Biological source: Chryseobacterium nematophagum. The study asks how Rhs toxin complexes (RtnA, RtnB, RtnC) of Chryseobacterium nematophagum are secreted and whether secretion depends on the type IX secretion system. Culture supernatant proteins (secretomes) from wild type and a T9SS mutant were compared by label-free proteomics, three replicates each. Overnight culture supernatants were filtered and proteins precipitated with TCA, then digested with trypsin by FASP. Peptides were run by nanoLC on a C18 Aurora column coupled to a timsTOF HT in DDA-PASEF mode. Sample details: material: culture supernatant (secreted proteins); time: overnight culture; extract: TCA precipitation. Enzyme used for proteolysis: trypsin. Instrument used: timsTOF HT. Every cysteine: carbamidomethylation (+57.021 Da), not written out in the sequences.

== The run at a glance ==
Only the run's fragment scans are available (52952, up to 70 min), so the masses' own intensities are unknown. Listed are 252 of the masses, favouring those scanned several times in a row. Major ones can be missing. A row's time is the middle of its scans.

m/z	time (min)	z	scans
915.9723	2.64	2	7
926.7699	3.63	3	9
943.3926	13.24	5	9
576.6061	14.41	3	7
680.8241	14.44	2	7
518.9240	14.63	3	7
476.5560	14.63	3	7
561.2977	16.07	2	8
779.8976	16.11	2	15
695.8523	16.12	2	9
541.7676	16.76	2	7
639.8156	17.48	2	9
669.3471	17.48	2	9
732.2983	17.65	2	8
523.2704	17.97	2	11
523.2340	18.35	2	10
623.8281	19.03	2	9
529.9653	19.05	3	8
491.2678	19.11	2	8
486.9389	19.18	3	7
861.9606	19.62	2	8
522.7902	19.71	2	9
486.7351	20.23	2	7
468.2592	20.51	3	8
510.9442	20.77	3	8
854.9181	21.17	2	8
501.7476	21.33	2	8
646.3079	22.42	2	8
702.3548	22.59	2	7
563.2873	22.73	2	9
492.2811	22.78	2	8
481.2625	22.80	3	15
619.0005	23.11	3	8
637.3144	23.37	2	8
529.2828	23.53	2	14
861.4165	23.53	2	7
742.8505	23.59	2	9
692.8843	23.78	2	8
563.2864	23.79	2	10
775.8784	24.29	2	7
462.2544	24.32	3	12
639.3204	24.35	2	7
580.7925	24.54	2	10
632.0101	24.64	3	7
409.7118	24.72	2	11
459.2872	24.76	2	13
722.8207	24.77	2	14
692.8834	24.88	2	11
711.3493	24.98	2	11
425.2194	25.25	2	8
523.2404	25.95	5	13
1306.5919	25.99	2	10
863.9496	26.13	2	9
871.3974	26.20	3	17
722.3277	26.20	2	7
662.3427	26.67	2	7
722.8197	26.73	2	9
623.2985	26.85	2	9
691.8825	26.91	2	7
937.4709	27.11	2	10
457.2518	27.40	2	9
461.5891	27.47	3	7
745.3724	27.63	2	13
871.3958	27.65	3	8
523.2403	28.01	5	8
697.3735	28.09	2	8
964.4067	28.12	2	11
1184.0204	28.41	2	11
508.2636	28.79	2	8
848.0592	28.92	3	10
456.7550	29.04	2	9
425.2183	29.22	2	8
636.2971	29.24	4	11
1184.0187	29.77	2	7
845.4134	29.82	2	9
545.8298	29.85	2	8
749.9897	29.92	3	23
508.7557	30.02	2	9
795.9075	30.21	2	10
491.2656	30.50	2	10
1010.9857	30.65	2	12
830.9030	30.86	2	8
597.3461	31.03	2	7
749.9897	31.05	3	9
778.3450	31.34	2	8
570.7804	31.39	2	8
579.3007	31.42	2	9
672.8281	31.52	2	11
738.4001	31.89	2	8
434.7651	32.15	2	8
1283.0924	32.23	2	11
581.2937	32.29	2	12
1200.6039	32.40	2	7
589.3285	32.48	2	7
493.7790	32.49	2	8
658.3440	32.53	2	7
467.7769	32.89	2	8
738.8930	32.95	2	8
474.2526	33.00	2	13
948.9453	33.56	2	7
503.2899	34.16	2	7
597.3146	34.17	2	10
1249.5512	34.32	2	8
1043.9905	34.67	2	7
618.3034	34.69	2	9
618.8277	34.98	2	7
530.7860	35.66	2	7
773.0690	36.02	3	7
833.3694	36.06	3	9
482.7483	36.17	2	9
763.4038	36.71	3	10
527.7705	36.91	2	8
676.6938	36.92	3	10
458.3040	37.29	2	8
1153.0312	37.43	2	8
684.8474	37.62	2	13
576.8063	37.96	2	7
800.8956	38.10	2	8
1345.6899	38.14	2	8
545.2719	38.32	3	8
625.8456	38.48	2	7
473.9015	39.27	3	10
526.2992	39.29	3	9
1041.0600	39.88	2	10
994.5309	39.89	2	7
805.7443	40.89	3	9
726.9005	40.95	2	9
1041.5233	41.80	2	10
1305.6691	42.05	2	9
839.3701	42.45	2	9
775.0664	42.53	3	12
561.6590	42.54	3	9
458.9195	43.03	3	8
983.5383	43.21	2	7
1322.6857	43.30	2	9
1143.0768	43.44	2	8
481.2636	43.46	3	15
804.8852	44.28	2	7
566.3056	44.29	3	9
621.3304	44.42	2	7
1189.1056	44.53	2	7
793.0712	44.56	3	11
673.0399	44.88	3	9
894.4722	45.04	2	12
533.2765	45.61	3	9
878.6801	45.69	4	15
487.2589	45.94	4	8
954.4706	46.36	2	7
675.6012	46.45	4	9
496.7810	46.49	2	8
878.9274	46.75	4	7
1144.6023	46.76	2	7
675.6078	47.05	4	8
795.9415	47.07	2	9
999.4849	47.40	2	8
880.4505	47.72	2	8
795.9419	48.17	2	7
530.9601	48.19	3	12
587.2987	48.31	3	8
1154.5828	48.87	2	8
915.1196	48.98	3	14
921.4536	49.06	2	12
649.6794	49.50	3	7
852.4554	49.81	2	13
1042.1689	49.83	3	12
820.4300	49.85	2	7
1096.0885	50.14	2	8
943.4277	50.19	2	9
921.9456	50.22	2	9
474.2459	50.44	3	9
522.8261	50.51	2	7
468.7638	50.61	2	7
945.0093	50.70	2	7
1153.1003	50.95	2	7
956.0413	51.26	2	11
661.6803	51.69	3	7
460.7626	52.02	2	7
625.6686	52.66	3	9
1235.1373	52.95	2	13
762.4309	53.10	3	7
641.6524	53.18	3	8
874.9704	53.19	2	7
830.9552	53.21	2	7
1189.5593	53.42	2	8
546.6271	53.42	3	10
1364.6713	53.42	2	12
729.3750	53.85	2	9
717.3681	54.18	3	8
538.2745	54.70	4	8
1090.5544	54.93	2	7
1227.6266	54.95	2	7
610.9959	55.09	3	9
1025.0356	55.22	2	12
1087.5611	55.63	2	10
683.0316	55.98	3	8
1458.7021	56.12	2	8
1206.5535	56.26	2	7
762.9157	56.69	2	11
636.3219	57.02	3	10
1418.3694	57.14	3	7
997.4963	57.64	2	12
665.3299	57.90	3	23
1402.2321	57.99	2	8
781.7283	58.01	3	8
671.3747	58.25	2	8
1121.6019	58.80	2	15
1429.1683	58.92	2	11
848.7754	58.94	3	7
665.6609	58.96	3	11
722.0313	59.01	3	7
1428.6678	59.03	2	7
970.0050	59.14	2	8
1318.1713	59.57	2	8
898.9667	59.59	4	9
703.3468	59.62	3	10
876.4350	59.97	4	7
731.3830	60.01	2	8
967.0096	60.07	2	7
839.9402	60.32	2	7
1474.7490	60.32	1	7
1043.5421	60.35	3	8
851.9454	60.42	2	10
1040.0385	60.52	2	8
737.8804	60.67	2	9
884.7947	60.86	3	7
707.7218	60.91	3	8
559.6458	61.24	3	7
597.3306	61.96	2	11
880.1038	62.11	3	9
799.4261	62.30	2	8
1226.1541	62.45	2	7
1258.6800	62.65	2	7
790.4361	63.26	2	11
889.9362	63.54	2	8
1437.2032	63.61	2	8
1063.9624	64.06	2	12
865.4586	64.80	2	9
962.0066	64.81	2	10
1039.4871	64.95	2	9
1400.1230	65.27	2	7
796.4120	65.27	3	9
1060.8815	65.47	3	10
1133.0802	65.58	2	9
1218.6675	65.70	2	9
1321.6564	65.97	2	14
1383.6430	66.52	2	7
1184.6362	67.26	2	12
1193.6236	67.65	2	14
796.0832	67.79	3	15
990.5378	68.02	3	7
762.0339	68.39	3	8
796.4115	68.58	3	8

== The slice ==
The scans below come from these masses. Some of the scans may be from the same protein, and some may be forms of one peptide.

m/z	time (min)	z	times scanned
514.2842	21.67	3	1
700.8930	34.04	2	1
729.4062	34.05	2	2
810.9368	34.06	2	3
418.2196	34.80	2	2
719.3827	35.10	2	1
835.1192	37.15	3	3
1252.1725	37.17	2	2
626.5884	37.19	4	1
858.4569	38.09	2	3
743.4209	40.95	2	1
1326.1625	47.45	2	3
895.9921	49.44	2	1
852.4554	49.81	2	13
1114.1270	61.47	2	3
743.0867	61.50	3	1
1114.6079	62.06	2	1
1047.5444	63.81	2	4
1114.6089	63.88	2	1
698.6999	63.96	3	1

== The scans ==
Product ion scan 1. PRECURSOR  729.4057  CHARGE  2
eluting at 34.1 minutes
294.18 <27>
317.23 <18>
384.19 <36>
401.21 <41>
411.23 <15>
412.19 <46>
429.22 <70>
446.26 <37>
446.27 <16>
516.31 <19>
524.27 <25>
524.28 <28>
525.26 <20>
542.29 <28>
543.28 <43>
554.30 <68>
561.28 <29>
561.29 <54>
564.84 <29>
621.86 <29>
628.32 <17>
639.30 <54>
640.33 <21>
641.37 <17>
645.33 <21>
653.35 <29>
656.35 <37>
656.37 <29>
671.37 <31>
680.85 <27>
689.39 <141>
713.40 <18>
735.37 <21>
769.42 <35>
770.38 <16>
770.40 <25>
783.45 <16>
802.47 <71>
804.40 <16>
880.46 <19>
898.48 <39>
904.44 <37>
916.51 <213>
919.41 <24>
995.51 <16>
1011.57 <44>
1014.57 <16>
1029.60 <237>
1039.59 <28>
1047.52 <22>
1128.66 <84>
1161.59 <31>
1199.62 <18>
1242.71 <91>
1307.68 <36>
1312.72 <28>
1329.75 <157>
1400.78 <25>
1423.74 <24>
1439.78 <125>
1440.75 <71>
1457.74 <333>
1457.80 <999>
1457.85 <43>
Assignment: GASNVINIKDEGLK
ID confidence: almost certain
Other candidates: -
Protein: Electron transfer flavoprotein subunit alpha/FixB family protein (D1632_11845, A0A3M7L8H5)
Peak labels: y_4 (446.26), y_5 (561.29), y_6 (689.39), y_7 (802.47), y_8 (916.51), y_9 (1029.60), y_10 (1128.66), y_10^2 (564.84), y_11 (1242.71), y_11^2 (621.86), y_12 (1329.75), y_13 (1400.78), b_5 (429.22), b_6 (542.29), b_7 (656.35), b_8 (769.42), y_5-H2O (543.28), y_6-H2O (671.37), y_9-H2O (1011.57), y_12-NH3 (1312.72), y_12-H2O^2 (656.37), b_5-NH3 (412.19), b_6-H2O (524.28), b_6-NH3 (525.26), b_7-NH3 (639.30), b_10-NH3 (995.51), a_5 (401.21), parent (1457.80)

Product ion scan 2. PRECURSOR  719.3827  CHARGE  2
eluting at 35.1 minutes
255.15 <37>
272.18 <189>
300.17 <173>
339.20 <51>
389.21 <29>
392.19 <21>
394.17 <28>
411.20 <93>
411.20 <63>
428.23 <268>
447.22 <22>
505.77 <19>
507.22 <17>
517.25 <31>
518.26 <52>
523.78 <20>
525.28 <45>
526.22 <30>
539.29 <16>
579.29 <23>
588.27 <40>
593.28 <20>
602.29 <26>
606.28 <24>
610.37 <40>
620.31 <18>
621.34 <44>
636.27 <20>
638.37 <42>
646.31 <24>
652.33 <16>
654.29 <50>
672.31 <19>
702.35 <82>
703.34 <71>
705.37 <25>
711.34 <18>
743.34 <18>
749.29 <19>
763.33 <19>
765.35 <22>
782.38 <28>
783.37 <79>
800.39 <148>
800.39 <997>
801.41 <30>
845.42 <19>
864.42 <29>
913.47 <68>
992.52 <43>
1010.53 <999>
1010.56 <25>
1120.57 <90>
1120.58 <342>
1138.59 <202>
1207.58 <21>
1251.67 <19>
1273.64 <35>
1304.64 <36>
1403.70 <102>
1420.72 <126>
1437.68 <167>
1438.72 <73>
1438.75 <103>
Assignment: WLQPIPGQENQK
ID confidence: almost certain
Other candidates: -
Protein: Lipocalin-like domain-containing protein (D1632_15895, A0A3M7L8D5)
Peak labels: y_3 (389.21), y_4 (518.26), y_5 (646.31), y_6 (703.34), y_7 (800.39), y_8 (913.47), y_9 (1010.53), y_9^2 (505.77), y_10 (1138.59), y_11 (1251.67), b_2 (300.17), b_3 (428.23), b_4 (525.28), b_5 (638.37), y_7-H2O (782.38), y_7-NH3 (783.37), y_7-NH3^2 (392.19), y_9-H2O (992.52), y_10-H2O (1120.58), b_3-NH3 (411.20), b_5-NH3 (621.34), b_11-H2O (1273.64), a_2 (272.18), int(LQP) (339.20), int(PGQEN) (526.22), int(PGQENQ) (654.29)

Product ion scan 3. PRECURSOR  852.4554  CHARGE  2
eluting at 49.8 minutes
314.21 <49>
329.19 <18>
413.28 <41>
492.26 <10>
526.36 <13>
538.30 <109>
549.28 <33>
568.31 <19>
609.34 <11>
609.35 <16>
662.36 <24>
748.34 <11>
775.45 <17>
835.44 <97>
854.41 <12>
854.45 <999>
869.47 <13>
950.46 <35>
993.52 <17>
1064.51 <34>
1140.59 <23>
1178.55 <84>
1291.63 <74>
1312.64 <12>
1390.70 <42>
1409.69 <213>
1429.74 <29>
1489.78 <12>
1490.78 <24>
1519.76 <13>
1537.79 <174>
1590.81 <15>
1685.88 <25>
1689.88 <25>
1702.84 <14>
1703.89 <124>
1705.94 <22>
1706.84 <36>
Assignment: TIVVINNDPEAPFFK
ID confidence: almost certain
Other candidates: -
Protein: Electron transfer flavoprotein subunit alpha/FixB family protein (D1632_11845, A0A3M7L8H5)
Peak labels: y_4 (538.30), y_5 (609.34), y_7 (835.44), y_8 (950.46), y_9 (1064.51), y_10 (1178.55), y_11 (1291.63), y_12 (1390.70), y_13 (1489.78), b_3 (314.21), b_4 (413.28), b_5 (526.36), b_8 (869.47)

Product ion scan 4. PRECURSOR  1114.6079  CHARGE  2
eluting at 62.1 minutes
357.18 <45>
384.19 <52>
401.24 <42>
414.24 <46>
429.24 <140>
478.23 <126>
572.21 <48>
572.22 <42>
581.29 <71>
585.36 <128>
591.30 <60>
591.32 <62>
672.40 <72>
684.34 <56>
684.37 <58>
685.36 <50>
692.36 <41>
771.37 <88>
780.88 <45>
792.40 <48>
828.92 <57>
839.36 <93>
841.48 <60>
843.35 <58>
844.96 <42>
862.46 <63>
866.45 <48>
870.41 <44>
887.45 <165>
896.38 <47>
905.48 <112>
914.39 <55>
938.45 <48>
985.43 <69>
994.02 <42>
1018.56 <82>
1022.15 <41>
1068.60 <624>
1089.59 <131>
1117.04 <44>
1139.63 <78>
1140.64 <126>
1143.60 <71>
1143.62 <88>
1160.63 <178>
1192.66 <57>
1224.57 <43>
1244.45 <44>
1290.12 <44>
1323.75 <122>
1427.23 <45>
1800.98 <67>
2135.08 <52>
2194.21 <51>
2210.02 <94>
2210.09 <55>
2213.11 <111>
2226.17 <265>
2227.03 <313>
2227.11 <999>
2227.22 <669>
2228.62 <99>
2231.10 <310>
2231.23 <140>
Assignment: NYSLITNVLAAPEGISPLQ(deam)VK
ID confidence: more likely than not
Other candidates: -
Protein: Electron transfer flavoprotein subunit alpha/FixB family protein (D1632_11845, A0A3M7L8H5), if the peptide is right
Peak labels: y_5 (585.36), y_6 (672.40), y_10 (1068.60), y_11 (1139.63), y_13 (1323.75), b_4 (478.23), b_5 (591.32), b_6 (692.36), b_8 (905.48), b_9 (1018.56), b_10 (1089.59), b_11 (1160.63), y_12-H2O (1192.66), b_11-NH3 (1143.60), int(PEGISP) (581.29)

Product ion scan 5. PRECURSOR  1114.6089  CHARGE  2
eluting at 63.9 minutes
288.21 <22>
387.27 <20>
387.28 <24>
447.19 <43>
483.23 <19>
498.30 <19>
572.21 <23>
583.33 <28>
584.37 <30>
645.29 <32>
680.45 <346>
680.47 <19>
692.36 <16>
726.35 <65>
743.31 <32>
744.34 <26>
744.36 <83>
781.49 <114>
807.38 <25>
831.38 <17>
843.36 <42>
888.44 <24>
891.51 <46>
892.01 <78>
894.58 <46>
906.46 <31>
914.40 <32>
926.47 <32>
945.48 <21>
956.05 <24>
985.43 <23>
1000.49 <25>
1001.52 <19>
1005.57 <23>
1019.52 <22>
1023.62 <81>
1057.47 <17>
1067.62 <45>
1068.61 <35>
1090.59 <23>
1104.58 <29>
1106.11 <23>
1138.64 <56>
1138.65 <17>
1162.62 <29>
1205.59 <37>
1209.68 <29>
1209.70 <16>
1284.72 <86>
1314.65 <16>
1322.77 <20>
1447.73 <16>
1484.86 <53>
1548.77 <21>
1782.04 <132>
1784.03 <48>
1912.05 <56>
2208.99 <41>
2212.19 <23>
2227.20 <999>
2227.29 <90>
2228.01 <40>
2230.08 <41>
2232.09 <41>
Assignment: NYSLITN(deam)VLAAPEGISPLQVK
ID confidence: more likely than not
Other candidates: N(deam)YSLITNVLAAPEGISPLQVK - less likely
Protein: Electron transfer flavoprotein subunit alpha/FixB family protein (D1632_11845, A0A3M7L8H5), if the peptide is right
Peak labels under the best match: y_5 (584.37), y_10 (1067.62), y_11 (1138.65), y_12 (1209.68), y_13 (1322.77), b_6 (692.36), b_7 (807.38), b_8 (906.46), b_9 (1019.52), b_10 (1090.59), b_8-H2O (888.44), b_9-H2O (1001.52), parent-NH3^2 (1106.11)

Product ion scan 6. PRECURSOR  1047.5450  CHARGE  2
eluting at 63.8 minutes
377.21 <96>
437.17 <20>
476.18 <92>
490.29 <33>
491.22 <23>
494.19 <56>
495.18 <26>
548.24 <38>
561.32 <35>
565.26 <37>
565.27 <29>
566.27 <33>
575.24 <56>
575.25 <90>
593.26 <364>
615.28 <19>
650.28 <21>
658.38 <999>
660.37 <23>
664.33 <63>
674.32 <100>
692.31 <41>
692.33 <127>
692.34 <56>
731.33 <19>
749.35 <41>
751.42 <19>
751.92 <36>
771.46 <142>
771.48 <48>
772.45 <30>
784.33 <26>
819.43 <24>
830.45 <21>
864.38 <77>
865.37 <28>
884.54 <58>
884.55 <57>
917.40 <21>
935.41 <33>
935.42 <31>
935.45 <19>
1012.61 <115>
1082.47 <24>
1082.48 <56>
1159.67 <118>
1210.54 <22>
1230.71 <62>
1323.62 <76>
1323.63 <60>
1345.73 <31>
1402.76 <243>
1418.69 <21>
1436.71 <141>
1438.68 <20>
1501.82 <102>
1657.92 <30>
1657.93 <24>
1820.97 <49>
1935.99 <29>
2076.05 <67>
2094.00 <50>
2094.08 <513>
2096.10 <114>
Assignment: SADYGVVGDAFQIIPALTEK
ID confidence: almost certain
Other candidates: -
Protein: Electron transfer flavoprotein subunit alpha/FixB family protein (D1632_11845, A0A3M7L8H5)
Peak labels: y_3 (377.21), y_4 (490.29), y_5 (561.32), y_6 (658.38), y_7 (771.46), y_8 (884.54), y_9 (1012.61), y_10 (1159.67), y_11 (1230.71), y_12 (1345.73), y_13 (1402.76), y_14 (1501.82), y_14^2 (751.42), y_16 (1657.92), y_17 (1820.97), y_18 (1935.99), b_4 (437.17), b_5 (494.19), b_6 (593.26), b_7 (692.33), b_8 (749.35), b_9 (864.38), b_10 (935.41), b_11 (1082.48), b_12 (1210.54), b_13 (1323.62), b_14 (1436.71), b_5-H2O (476.18), b_6-H2O (575.24), b_7-H2O (674.32), b_8-H2O (731.33), b_10-H2O (917.40), b_14-H2O (1418.69), a_7 (664.33), parent (2094.08)

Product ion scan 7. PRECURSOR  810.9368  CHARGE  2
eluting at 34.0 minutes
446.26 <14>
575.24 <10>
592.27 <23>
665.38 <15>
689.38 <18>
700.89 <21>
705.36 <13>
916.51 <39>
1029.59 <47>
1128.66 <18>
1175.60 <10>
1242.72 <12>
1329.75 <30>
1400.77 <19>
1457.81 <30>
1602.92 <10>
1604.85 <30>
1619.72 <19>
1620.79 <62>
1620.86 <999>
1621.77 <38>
Against scan 1, the neutral mass is about 163.06 Da heavier. Shared peaks include scan 1's y_4, y_6, y_8, y_9, y_10, y_11, y_12 and y_13. Shifted by that mass: that scan's b_5 to 592.27 (b_6 here), b_6 to 705.36 (b_7 here).
Assignment: YGASNVINIKDEGLK
ID confidence: almost certain
Other candidates: -
Protein: Electron transfer flavoprotein subunit alpha/FixB family protein (D1632_11845, A0A3M7L8H5)
Peak labels: y_4 (446.26), y_6 (689.38), y_8 (916.51), y_9 (1029.59), y_10 (1128.66), y_11 (1242.72), y_12 (1329.75), y_12^2 (665.38), y_13 (1400.77), y_13^2 (700.89), y_14 (1457.81), b_6 (592.27), b_7 (705.36), b_11 (1175.60), b_6-NH3 (575.24), parent (1620.86)

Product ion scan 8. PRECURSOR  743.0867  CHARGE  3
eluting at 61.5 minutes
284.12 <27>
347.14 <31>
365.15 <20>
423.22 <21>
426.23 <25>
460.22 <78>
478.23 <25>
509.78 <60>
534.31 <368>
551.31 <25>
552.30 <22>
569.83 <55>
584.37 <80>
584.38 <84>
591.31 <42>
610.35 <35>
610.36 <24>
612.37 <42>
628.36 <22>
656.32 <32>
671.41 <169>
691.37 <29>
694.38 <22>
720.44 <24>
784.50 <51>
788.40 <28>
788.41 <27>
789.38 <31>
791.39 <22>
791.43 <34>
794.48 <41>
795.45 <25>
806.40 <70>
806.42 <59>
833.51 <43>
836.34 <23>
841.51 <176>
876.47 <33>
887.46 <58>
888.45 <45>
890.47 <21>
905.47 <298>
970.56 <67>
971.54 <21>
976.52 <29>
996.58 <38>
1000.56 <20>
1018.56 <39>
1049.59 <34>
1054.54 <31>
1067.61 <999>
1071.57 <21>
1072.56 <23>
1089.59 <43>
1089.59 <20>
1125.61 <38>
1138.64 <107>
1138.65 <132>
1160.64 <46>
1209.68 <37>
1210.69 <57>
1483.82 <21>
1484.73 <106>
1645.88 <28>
Assignment: NYSLITNVLAAPEGISPLQVK
ID confidence: almost certain
Other candidates: -
Protein: Electron transfer flavoprotein subunit alpha/FixB family protein (D1632_11845, A0A3M7L8H5)
Peak labels: y_5 (584.38), y_6 (671.41), y_7 (784.50), y_8 (841.51), y_9 (970.56), y_10 (1067.61), y_10^2 (534.31), y_11 (1138.65), y_11^2 (569.83), y_12 (1209.68), b_3 (365.15), b_4 (478.23), b_5 (591.31), b_7 (806.40), b_8 (905.47), b_9 (1018.56), b_10 (1089.59), b_11 (1160.64), b_3-H2O (347.14), b_4-H2O (460.22), b_7-H2O (788.40), b_7-NH3 (789.38), b_8-H2O (887.46), b_8-NH3 (888.45), b_9-H2O (1000.56), b_10-H2O (1071.57), b_10-NH3 (1072.56), int(PEG) (284.12), int(SPLQ) (426.23)

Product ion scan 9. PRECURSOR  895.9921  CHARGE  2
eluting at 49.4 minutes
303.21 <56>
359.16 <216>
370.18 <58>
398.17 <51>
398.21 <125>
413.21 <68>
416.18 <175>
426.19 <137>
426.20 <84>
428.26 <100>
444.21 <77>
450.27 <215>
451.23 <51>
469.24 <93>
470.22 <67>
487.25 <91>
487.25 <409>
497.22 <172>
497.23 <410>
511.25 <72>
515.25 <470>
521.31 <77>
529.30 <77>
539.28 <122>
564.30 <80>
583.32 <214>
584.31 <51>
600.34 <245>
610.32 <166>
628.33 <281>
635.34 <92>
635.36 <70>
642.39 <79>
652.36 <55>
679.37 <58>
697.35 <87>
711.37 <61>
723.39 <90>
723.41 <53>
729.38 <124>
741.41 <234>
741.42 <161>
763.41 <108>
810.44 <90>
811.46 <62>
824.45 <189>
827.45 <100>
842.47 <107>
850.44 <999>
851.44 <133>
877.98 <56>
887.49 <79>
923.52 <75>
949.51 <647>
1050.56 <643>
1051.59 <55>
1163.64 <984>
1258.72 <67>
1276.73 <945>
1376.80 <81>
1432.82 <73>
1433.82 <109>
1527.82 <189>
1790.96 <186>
Assignment: AEGTGVILTVSQNAFGVK
ID confidence: almost certain
Other candidates: -
Protein: Electron transfer flavoprotein subunit alpha/FixB family protein (D1632_11845, A0A3M7L8H5)
Peak labels: y_3 (303.21), y_4 (450.27), y_5 (521.31), y_6 (635.36), y_7 (763.41), y_8 (850.44), y_9 (949.51), y_10 (1050.56), y_11 (1163.64), y_12 (1276.73), y_14 (1432.82), b_4 (359.16), b_5 (416.18), b_6 (515.25), b_7 (628.33), b_8 (741.41), b_9 (842.47), y_12-H2O (1258.72), b_5-H2O (398.17), b_6-H2O (497.23), b_7-H2O (610.32), b_8-H2O (723.41), b_9-H2O (824.45), b_10-H2O (923.52), a_6 (487.25), a_7 (600.34), parent-NH3^2 (887.49), parent (1790.96), y_14 M+1 (1433.82)

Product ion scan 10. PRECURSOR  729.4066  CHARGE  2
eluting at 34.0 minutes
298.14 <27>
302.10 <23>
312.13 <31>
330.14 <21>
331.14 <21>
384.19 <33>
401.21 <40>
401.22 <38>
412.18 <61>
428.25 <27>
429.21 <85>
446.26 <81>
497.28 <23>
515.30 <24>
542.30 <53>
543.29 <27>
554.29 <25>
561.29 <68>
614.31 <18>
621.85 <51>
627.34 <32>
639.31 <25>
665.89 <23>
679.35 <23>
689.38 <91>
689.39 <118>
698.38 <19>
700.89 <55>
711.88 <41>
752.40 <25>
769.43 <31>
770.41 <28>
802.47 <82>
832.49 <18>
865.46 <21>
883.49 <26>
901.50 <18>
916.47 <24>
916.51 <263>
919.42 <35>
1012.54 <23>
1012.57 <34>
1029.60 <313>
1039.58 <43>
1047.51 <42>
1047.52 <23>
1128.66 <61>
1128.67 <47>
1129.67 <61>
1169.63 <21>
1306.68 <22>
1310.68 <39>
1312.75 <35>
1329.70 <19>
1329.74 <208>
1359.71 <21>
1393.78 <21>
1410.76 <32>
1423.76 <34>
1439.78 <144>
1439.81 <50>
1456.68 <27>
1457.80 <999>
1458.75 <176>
The same precursor as scan 1 and at about the same time. The peaks in common include that scan's y_5, y_6, y_7, y_8, y_9, y_10, y_11^2 and y_12.
Assignment: GASNVINIKDEGLK
ID confidence: almost certain
Other candidates: -
Protein: Electron transfer flavoprotein subunit alpha/FixB family protein (D1632_11845, A0A3M7L8H5)
Peak labels: y_4 (446.26), y_5 (561.29), y_6 (689.38), y_7 (802.47), y_8 (916.51), y_9 (1029.60), y_9^2 (515.30), y_10 (1128.66), y_11^2 (621.85), y_12 (1329.74), y_13^2 (700.89), b_4 (330.14), b_5 (429.21), b_6 (542.30), b_8 (769.43), b_10 (1012.54), y_4-H2O (428.25), y_5-H2O (543.29), y_9-NH3 (1012.57), b_4-H2O (312.13), b_5-NH3 (412.18), b_7-NH3 (639.31), b_8-NH3 (752.40), a_5 (401.21), parent (1457.80), int(DEG) (302.10)

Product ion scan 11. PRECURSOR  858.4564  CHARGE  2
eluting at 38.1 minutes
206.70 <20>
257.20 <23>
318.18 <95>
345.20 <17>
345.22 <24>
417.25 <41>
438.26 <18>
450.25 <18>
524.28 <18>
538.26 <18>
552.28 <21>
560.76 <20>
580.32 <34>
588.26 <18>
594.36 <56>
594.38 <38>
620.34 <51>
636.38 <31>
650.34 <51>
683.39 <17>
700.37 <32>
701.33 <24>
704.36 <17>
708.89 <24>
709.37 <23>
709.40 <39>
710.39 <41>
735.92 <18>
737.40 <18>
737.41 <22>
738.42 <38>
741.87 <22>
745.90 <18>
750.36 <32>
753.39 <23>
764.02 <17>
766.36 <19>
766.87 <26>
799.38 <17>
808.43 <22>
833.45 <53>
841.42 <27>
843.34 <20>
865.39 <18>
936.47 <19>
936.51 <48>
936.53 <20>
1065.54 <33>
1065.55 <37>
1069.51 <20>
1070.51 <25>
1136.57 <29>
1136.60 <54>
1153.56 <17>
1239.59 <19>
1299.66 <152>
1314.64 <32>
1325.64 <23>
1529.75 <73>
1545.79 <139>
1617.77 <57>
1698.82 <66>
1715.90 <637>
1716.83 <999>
Assignment: AVFVYAENIN(deam)GVYKK
ID confidence: almost certain
Other candidates: -
Protein: Electron transfer flavoprotein subunit alpha/FixB family protein (D1632_11845, A0A3M7L8H5)
Peak labels: y_3 (438.26), y_5 (594.36), y_6 (709.40), y_8 (936.51), y_9 (1065.55), y_10 (1136.60), y_11 (1299.66), y_11^2 (650.34), y_13 (1545.79), b_3 (318.18), b_4 (417.25), b_5 (580.32), y_2-H2O (257.20), y_9-H2O^2 (524.28), parent (1715.90)

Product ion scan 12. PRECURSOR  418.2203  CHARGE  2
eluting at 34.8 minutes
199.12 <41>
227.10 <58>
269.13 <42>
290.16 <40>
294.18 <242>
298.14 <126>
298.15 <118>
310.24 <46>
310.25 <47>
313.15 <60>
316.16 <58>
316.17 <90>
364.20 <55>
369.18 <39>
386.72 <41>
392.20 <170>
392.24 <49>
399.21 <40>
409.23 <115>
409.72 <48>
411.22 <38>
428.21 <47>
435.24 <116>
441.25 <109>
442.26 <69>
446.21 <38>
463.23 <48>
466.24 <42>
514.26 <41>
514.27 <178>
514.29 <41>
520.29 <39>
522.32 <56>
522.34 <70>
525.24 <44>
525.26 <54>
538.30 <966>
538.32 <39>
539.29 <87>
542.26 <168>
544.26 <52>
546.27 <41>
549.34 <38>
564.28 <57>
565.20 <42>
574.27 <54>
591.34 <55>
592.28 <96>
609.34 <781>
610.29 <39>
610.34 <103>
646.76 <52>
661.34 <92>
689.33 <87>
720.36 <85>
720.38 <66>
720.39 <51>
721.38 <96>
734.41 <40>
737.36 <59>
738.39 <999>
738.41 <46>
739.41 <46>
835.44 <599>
Assignment: PEAPFFK
ID confidence: almost certain
Other candidates: -
Protein: Electron transfer flavoprotein subunit alpha/FixB family protein (D1632_11845, A0A3M7L8H5)
Peak labels: y_2 (294.18), y_3 (441.25), y_4 (538.30), y_5 (609.34), y_6 (738.39), b_2 (227.10), b_3 (298.14), b_5 (542.26), b_6 (689.33), y_4-H2O (520.29), y_6-H2O (720.38), a_5 (514.27), a_6 (661.34), parent (835.44), int(PFF) (392.20), int(APFF) (463.23)

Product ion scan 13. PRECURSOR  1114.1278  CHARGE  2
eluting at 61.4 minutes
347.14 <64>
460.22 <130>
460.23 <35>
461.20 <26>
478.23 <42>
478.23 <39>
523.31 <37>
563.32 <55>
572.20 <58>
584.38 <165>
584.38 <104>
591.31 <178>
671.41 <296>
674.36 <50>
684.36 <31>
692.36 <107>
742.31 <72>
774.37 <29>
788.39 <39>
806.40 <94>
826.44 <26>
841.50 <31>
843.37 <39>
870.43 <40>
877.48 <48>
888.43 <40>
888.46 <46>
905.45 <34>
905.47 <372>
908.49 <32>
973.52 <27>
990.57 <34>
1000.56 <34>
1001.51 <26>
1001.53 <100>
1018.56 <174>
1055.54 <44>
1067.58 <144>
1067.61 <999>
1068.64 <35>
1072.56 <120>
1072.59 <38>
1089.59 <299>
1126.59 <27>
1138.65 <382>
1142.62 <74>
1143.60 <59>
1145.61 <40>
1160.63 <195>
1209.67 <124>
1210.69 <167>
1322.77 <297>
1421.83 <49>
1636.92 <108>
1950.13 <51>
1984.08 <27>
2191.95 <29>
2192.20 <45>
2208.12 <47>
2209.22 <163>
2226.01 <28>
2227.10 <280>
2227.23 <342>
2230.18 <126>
Same neutral mass as scan 8, in a different charge state and at about the same time. The peaks in common include that scan's b_10, b_11, y_5, y_6, y_8, y_10, y_11 and y_12.
Assignment: NYSLITNVLAAPEGISPLQVK
ID confidence: almost certain
Other candidates: -
Protein: Electron transfer flavoprotein subunit alpha/FixB family protein (D1632_11845, A0A3M7L8H5)
Peak labels: y_5 (584.38), y_6 (671.41), y_8 (841.50), y_10 (1067.61), y_11 (1138.65), y_12 (1209.67), y_13 (1322.77), y_14 (1421.83), y_16 (1636.92), y_19 (1950.13), b_4 (478.23), b_5 (591.31), b_6 (692.36), b_7 (806.40), b_8 (905.47), b_9 (1018.56), b_10 (1089.59), b_11 (1160.63), b_3-H2O (347.14), b_4-H2O (460.22), b_4-NH3 (461.20), b_6-H2O (674.36), b_7-H2O (788.39), b_8-NH3 (888.46), b_9-H2O (1000.56), b_9-NH3 (1001.53), b_10-NH3 (1072.56), b_11-H2O (1142.62), b_11-NH3 (1143.60), a_8 (877.48), a_9 (990.57), parent (2227.23), y_12 M+1 (1210.69)

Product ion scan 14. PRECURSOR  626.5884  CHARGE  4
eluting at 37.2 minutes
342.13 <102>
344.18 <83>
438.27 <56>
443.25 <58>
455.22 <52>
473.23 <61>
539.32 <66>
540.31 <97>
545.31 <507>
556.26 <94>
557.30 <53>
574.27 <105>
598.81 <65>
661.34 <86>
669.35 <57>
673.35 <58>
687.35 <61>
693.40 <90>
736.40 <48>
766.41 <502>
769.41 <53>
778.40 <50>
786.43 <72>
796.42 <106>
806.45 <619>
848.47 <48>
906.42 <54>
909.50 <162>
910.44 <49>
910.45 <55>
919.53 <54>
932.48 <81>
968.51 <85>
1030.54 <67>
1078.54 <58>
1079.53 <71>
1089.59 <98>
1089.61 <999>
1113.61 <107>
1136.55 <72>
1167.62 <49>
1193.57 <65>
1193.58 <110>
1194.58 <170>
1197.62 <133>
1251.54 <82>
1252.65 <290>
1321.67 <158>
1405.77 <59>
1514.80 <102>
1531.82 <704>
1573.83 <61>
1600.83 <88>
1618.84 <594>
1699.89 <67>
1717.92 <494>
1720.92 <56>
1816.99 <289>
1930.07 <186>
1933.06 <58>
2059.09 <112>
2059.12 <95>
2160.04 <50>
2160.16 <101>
Assignment: LTETELVVSPLKGGPADEQTYKK
ID confidence: almost certain
Other candidates: -
Protein: Lipocalin-like domain-containing protein (D1632_15895, A0A3M7L8D5)
Peak labels: y_3 (438.27), y_4 (539.32), y_6 (796.42), y_9 (1079.53), y_10 (1136.55), y_11 (1193.58), y_12 (1321.67), y_12^2 (661.34), y_14 (1531.82), y_14^2 (766.41), y_15 (1618.84), y_16 (1717.92), y_17 (1816.99), y_18 (1930.07), y_19 (2059.12), y_20 (2160.16), b_3 (344.18), b_5 (574.27), b_6 (687.35), b_7 (786.43), y_6-H2O (778.40), y_14-NH3 (1514.80), y_15-H2O (1600.83), y_16-H2O (1699.89), b_5-H2O (556.26), b_6-H2O (669.35), int(TELV) (443.25)

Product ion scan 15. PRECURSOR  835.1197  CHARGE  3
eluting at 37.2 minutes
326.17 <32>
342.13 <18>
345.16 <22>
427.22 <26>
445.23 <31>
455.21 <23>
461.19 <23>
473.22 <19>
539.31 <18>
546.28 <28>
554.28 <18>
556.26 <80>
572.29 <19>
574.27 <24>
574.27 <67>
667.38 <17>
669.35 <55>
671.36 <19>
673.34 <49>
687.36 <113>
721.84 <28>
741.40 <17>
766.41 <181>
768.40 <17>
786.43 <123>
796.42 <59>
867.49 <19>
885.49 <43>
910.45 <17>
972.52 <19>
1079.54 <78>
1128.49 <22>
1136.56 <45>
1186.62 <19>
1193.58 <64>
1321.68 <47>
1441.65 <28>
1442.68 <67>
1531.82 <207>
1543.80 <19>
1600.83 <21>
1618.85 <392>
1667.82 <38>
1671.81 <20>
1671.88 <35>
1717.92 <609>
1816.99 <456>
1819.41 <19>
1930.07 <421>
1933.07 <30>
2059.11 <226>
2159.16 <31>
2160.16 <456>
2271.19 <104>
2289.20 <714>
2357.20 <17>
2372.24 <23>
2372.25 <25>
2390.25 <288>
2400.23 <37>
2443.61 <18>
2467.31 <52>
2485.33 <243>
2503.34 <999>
Same neutral mass as scan 14, at another charge and at about the same time. The peaks in common include scan 14's y_14, y_14^2, y_15, y_16, y_17, y_18, y_19 and y_20.
Assignment: LTETELVVSPLKGGPADEQTYKK
ID confidence: almost certain
Other candidates: -
Protein: Lipocalin-like domain-containing protein (D1632_15895, A0A3M7L8D5)
Peak labels: y_5 (667.38), y_6 (796.42), y_9 (1079.54), y_10 (1136.56), y_11 (1193.58), y_12 (1321.68), y_14 (1531.82), y_14^2 (766.41), y_15 (1618.85), y_16 (1717.92), y_17 (1816.99), y_18 (1930.07), y_19 (2059.11), y_20 (2160.16), y_21 (2289.20), y_22 (2390.25), b_4 (445.23), b_5 (574.27), b_6 (687.36), b_7 (786.43), b_8 (885.49), b_9 (972.52), y_15-H2O (1600.83), y_21-H2O (2271.19), y_22-H2O (2372.24), y_22-H2O^2 (1186.62), b_3-H2O (326.17), b_4-H2O (427.22), b_5-H2O (556.26), b_6-H2O (669.35), b_8-H2O (867.49), a_5 (546.28), parent (2503.34), int(TETE) (461.19), int(ETEL) (473.22)

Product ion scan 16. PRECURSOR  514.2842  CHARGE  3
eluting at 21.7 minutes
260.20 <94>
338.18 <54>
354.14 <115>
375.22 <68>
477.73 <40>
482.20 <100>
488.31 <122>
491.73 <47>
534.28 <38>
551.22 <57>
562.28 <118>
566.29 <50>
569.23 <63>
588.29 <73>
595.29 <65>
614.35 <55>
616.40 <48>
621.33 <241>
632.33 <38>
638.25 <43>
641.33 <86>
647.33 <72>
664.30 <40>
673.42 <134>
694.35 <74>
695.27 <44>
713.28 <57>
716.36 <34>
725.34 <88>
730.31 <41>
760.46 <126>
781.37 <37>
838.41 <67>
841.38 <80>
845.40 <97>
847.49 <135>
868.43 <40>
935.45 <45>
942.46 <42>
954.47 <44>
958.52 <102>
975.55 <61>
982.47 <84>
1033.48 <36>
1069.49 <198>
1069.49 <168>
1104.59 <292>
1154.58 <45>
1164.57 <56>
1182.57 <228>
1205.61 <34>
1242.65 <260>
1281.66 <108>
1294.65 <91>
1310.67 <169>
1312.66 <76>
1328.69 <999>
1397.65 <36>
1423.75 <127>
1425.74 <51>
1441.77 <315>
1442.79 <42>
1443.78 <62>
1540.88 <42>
Assignment: VISHEQSSGKLDLK
ID confidence: almost certain
Other candidates: -
Protein: Electron transfer flavoprotein subunit alpha/FixB family protein (D1632_11845, A0A3M7L8H5)
Peak labels: y_2 (260.20), y_3 (375.22), y_4 (488.31), y_5 (616.40), y_6 (673.42), y_7 (760.46), y_8 (847.49), y_9 (975.55), y_10 (1104.59), y_11^2 (621.33), y_12 (1328.69), y_13 (1441.77), b_5 (566.29), b_6 (694.35), b_8 (868.43), b_12 (1281.66), b_12^2 (641.33), y_9-NH3 (958.52), y_12-H2O (1310.67), y_13-H2O (1423.75), int(ISH) (338.18), int(SHE) (354.14), int(SHEQ) (482.20)

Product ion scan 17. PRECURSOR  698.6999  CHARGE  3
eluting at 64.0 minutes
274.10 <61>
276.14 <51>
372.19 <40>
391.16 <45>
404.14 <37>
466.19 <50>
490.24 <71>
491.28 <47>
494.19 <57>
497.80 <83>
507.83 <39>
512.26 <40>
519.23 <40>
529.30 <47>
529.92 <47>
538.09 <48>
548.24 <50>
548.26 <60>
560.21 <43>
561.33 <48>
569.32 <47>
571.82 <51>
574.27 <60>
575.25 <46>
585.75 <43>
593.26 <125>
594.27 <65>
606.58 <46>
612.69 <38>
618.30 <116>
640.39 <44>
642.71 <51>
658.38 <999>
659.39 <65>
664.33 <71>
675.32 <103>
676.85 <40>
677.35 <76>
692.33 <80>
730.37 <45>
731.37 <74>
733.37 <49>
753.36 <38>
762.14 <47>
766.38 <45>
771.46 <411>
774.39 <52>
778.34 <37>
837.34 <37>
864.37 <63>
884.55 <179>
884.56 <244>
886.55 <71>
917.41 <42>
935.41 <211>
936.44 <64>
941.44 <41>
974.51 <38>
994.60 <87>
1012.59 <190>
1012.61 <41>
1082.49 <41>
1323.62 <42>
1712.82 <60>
The same neutral mass as scan 6, at another charge and at about the same time. Recurring here: scan 6's b_10, b_11, b_13, y_5, y_6, y_7, y_8 and y_9.
Assignment: SADYGVVGDAFQIIPALTEK
ID confidence: almost certain
Other candidates: -
Protein: Electron transfer flavoprotein subunit alpha/FixB family protein (D1632_11845, A0A3M7L8H5)
Peak labels: y_5 (561.33), y_6 (658.38), y_7 (771.46), y_8 (884.55), y_9 (1012.61), b_3 (274.10), b_5 (494.19), b_6 (593.26), b_7 (692.33), b_9 (864.37), b_10 (935.41), b_11 (1082.49), b_13 (1323.62), y_9-H2O (994.60), y_9-H2O^2 (497.80), y_10-NH3^2 (571.82), b_6-H2O (575.25), b_10-H2O (917.41), a_5 (466.19), a_7 (664.33), int(FQ) (276.14)

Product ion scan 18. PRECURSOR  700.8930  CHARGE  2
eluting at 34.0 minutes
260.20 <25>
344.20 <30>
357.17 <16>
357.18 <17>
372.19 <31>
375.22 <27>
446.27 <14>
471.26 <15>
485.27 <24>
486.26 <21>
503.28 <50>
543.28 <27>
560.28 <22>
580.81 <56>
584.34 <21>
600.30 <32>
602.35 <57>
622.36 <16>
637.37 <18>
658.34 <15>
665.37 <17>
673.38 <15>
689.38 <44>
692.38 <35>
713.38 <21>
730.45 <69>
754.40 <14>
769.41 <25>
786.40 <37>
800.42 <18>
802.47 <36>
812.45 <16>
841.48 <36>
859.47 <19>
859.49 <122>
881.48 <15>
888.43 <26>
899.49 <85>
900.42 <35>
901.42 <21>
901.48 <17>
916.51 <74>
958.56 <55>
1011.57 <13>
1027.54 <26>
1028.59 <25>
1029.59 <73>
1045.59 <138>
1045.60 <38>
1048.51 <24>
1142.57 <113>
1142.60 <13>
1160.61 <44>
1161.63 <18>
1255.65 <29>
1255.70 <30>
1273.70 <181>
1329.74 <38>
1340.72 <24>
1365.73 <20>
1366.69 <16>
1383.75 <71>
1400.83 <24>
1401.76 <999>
Compared with scan 1, this peptide measures about 57.03 Da lighter. The peaks in common include that scan's y_4, y_6, y_7, y_8, y_9 and y_12. Shifted by that mass: that scan's b_5 to 372.19 (b_4 here), b_6 to 485.27 (b_5 here).
Assignment: ASNVINIKDEGLK
ID confidence: almost certain
Other candidates: -
Protein: Electron transfer flavoprotein subunit alpha/FixB family protein (D1632_11845, A0A3M7L8H5)
Peak labels: y_2 (260.20), y_4 (446.27), y_6 (689.38), y_7 (802.47), y_8 (916.51), y_9 (1029.59), y_12 (1329.74), y_12^2 (665.37), b_4 (372.19), b_5 (485.27), y_5-H2O (543.28), y_8-NH3 (899.49), parent-NH3^2 (692.38)

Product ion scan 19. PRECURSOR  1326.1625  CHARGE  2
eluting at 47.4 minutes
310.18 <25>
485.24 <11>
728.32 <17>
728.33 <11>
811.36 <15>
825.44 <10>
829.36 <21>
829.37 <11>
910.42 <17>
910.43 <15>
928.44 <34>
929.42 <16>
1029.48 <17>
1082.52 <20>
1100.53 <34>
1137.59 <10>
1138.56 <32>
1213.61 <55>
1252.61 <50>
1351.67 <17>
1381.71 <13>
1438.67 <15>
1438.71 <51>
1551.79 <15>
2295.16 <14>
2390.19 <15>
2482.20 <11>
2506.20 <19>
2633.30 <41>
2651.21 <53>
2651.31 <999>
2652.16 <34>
Assignment: AVADQAGDTVTAISVNPTDSSDLLYK
ID confidence: almost certain
Other candidates: -
Protein: Electron transfer flavoprotein subunit alpha/FixB family protein (D1632_11845, A0A3M7L8H5)
Peak labels: y_2 (310.18), y_7 (825.44), y_10 (1138.56), y_11 (1252.61), y_12 (1351.67), y_13 (1438.71), y_14 (1551.79), y_22 (2295.16), b_5 (485.24), b_8 (728.32), b_9 (829.37), b_10 (928.44), b_11 (1029.48), b_12 (1100.53), b_13 (1213.61), b_9-H2O (811.36), b_10-H2O (910.43), b_12-H2O (1082.52), b_15-H2O (1381.71), parent (2651.31)

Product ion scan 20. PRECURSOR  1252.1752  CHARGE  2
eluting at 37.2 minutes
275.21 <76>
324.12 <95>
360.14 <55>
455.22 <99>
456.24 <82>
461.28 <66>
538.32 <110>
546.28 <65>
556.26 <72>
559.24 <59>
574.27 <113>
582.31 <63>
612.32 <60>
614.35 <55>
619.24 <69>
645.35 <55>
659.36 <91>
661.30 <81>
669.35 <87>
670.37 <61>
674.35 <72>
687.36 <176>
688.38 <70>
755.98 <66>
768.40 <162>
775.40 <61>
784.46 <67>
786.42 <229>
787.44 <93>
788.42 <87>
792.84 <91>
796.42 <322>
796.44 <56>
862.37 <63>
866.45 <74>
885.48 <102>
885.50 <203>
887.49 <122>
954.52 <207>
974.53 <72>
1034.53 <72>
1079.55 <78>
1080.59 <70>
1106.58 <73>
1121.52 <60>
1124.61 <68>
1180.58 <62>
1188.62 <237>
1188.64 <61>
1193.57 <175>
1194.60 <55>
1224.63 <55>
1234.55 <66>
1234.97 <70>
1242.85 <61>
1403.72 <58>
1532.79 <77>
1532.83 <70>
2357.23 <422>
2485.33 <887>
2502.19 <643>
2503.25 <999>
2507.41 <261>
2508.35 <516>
Same neutral mass as scan 15, in a different charge state and at about the same time. The peaks in common include that scan's b_5, b_6, b_7, b_8, y_6, y_9 and y_11.
Assignment: LTETELVVSPLKGGPADEQTYKK
ID confidence: highly likely
Other candidates: -
Protein: Lipocalin-like domain-containing protein (D1632_15895, A0A3M7L8D5)
Peak labels: y_2 (275.21), y_6 (796.42), y_9 (1079.55), y_11 (1193.57), y_20^2 (1080.59), b_5 (574.27), b_6 (687.36), b_7 (786.42), b_8 (885.50), b_22 (2357.23), b_5-H2O (556.26), b_6-H2O (669.35), b_7-H2O (768.40), b_9-H2O (954.52), b_16-NH3^2 (788.42), b_21-NH3^2 (1106.58), a_5 (546.28), int(ETE) (360.14)

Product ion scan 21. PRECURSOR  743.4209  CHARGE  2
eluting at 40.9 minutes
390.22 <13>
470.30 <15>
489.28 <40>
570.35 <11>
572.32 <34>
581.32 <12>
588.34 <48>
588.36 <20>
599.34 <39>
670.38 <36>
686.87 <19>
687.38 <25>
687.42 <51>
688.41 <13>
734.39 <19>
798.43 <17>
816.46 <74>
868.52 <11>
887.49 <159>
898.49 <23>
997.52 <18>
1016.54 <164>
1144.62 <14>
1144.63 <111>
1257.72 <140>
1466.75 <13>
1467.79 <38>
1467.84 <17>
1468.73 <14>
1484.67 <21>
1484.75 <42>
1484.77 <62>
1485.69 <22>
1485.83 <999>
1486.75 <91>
Assignment: LDLKEAEVVVSAGR
ID confidence: almost certain
Other candidates: -
Protein: Electron transfer flavoprotein subunit alpha/FixB family protein (D1632_11845, A0A3M7L8H5)
Peak labels: y_5 (489.28), y_6 (588.34), y_7 (687.42), y_8 (816.46), y_9 (887.49), y_10 (1016.54), y_11 (1144.63), y_12 (1257.72), y_13^2 (686.87), b_4 (470.30), b_5 (599.34), b_6 (670.38), b_8 (898.49), parent (1485.83)

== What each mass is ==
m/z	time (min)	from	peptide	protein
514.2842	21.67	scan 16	VISHEQSSGKLDLK	Electron transfer flavoprotein subunit alpha/FixB family protein (A0A3M7L8H5)
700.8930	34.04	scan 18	ASNVINIKDEGLK	Electron transfer flavoprotein subunit alpha/FixB family protein (A0A3M7L8H5)
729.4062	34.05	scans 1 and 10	GASNVINIKDEGLK	Electron transfer flavoprotein subunit alpha/FixB family protein (A0A3M7L8H5)
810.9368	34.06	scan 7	YGASNVINIKDEGLK	Electron transfer flavoprotein subunit alpha/FixB family protein (A0A3M7L8H5)
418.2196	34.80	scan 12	PEAPFFK	Electron transfer flavoprotein subunit alpha/FixB family protein (A0A3M7L8H5)
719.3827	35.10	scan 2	WLQPIPGQENQK	Lipocalin-like domain-containing protein (A0A3M7L8D5)
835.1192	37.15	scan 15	LTETELVVSPLKGGPADEQTYKK	Lipocalin-like domain-containing protein (A0A3M7L8D5)
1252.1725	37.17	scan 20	LTETELVVSPLKGGPADEQTYKK	Lipocalin-like domain-containing protein (A0A3M7L8D5)
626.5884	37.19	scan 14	LTETELVVSPLKGGPADEQTYKK	Lipocalin-like domain-containing protein (A0A3M7L8D5)
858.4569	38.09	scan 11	AVFVYAENIN(deam)GVYKK	Electron transfer flavoprotein subunit alpha/FixB family protein (A0A3M7L8H5)
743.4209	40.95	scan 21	LDLKEAEVVVSAGR	Electron transfer flavoprotein subunit alpha/FixB family protein (A0A3M7L8H5)
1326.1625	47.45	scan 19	AVADQAGDTVTAISVNPTDSSDLLYK	Electron transfer flavoprotein subunit alpha/FixB family protein (A0A3M7L8H5)
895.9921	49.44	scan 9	AEGTGVILTVSQNAFGVK	Electron transfer flavoprotein subunit alpha/FixB family protein (A0A3M7L8H5)
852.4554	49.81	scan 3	TIVVINNDPEAPFFK	Electron transfer flavoprotein subunit alpha/FixB family protein (A0A3M7L8H5)
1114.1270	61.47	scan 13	NYSLITNVLAAPEGISPLQVK	Electron transfer flavoprotein subunit alpha/FixB family protein (A0A3M7L8H5)
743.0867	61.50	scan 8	NYSLITNVLAAPEGISPLQVK	Electron transfer flavoprotein subunit alpha/FixB family protein (A0A3M7L8H5)
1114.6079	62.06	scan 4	NYSLITNVLAAPEGISPLQ(deam)VK (uncertain)	Electron transfer flavoprotein subunit alpha/FixB family protein (A0A3M7L8H5), if the peptide is right
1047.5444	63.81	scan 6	SADYGVVGDAFQIIPALTEK	Electron transfer flavoprotein subunit alpha/FixB family protein (A0A3M7L8H5)
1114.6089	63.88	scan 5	NYSLITN(deam)VLAAPEGISPLQVK (uncertain)	Electron transfer flavoprotein subunit alpha/FixB family protein (A0A3M7L8H5), if the peptide is right
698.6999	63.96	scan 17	SADYGVVGDAFQIIPALTEK	Electron transfer flavoprotein subunit alpha/FixB family protein (A0A3M7L8H5)

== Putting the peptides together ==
- Scans 1, 3, 6, 7, 8, 9, 10, 11, 12, 13, 16, 17, 18, 19 and 21: 12 peptides of Electron transfer flavoprotein subunit alpha/FixB family protein (D1632_11845, A0A3M7L8H5). These scans cover residues 2-16, 27-67, 107-127, 141-158, 180-203 and 275-309 of its 315 residues. Scans 4 and 5 may belong here too.
- Scans 2, 14, 15 and 20: 2 peptides of Lipocalin-like domain-containing protein (D1632_15895, A0A3M7L8D5). These scans cover residues 52-63 and 118-140 of its 142 residues.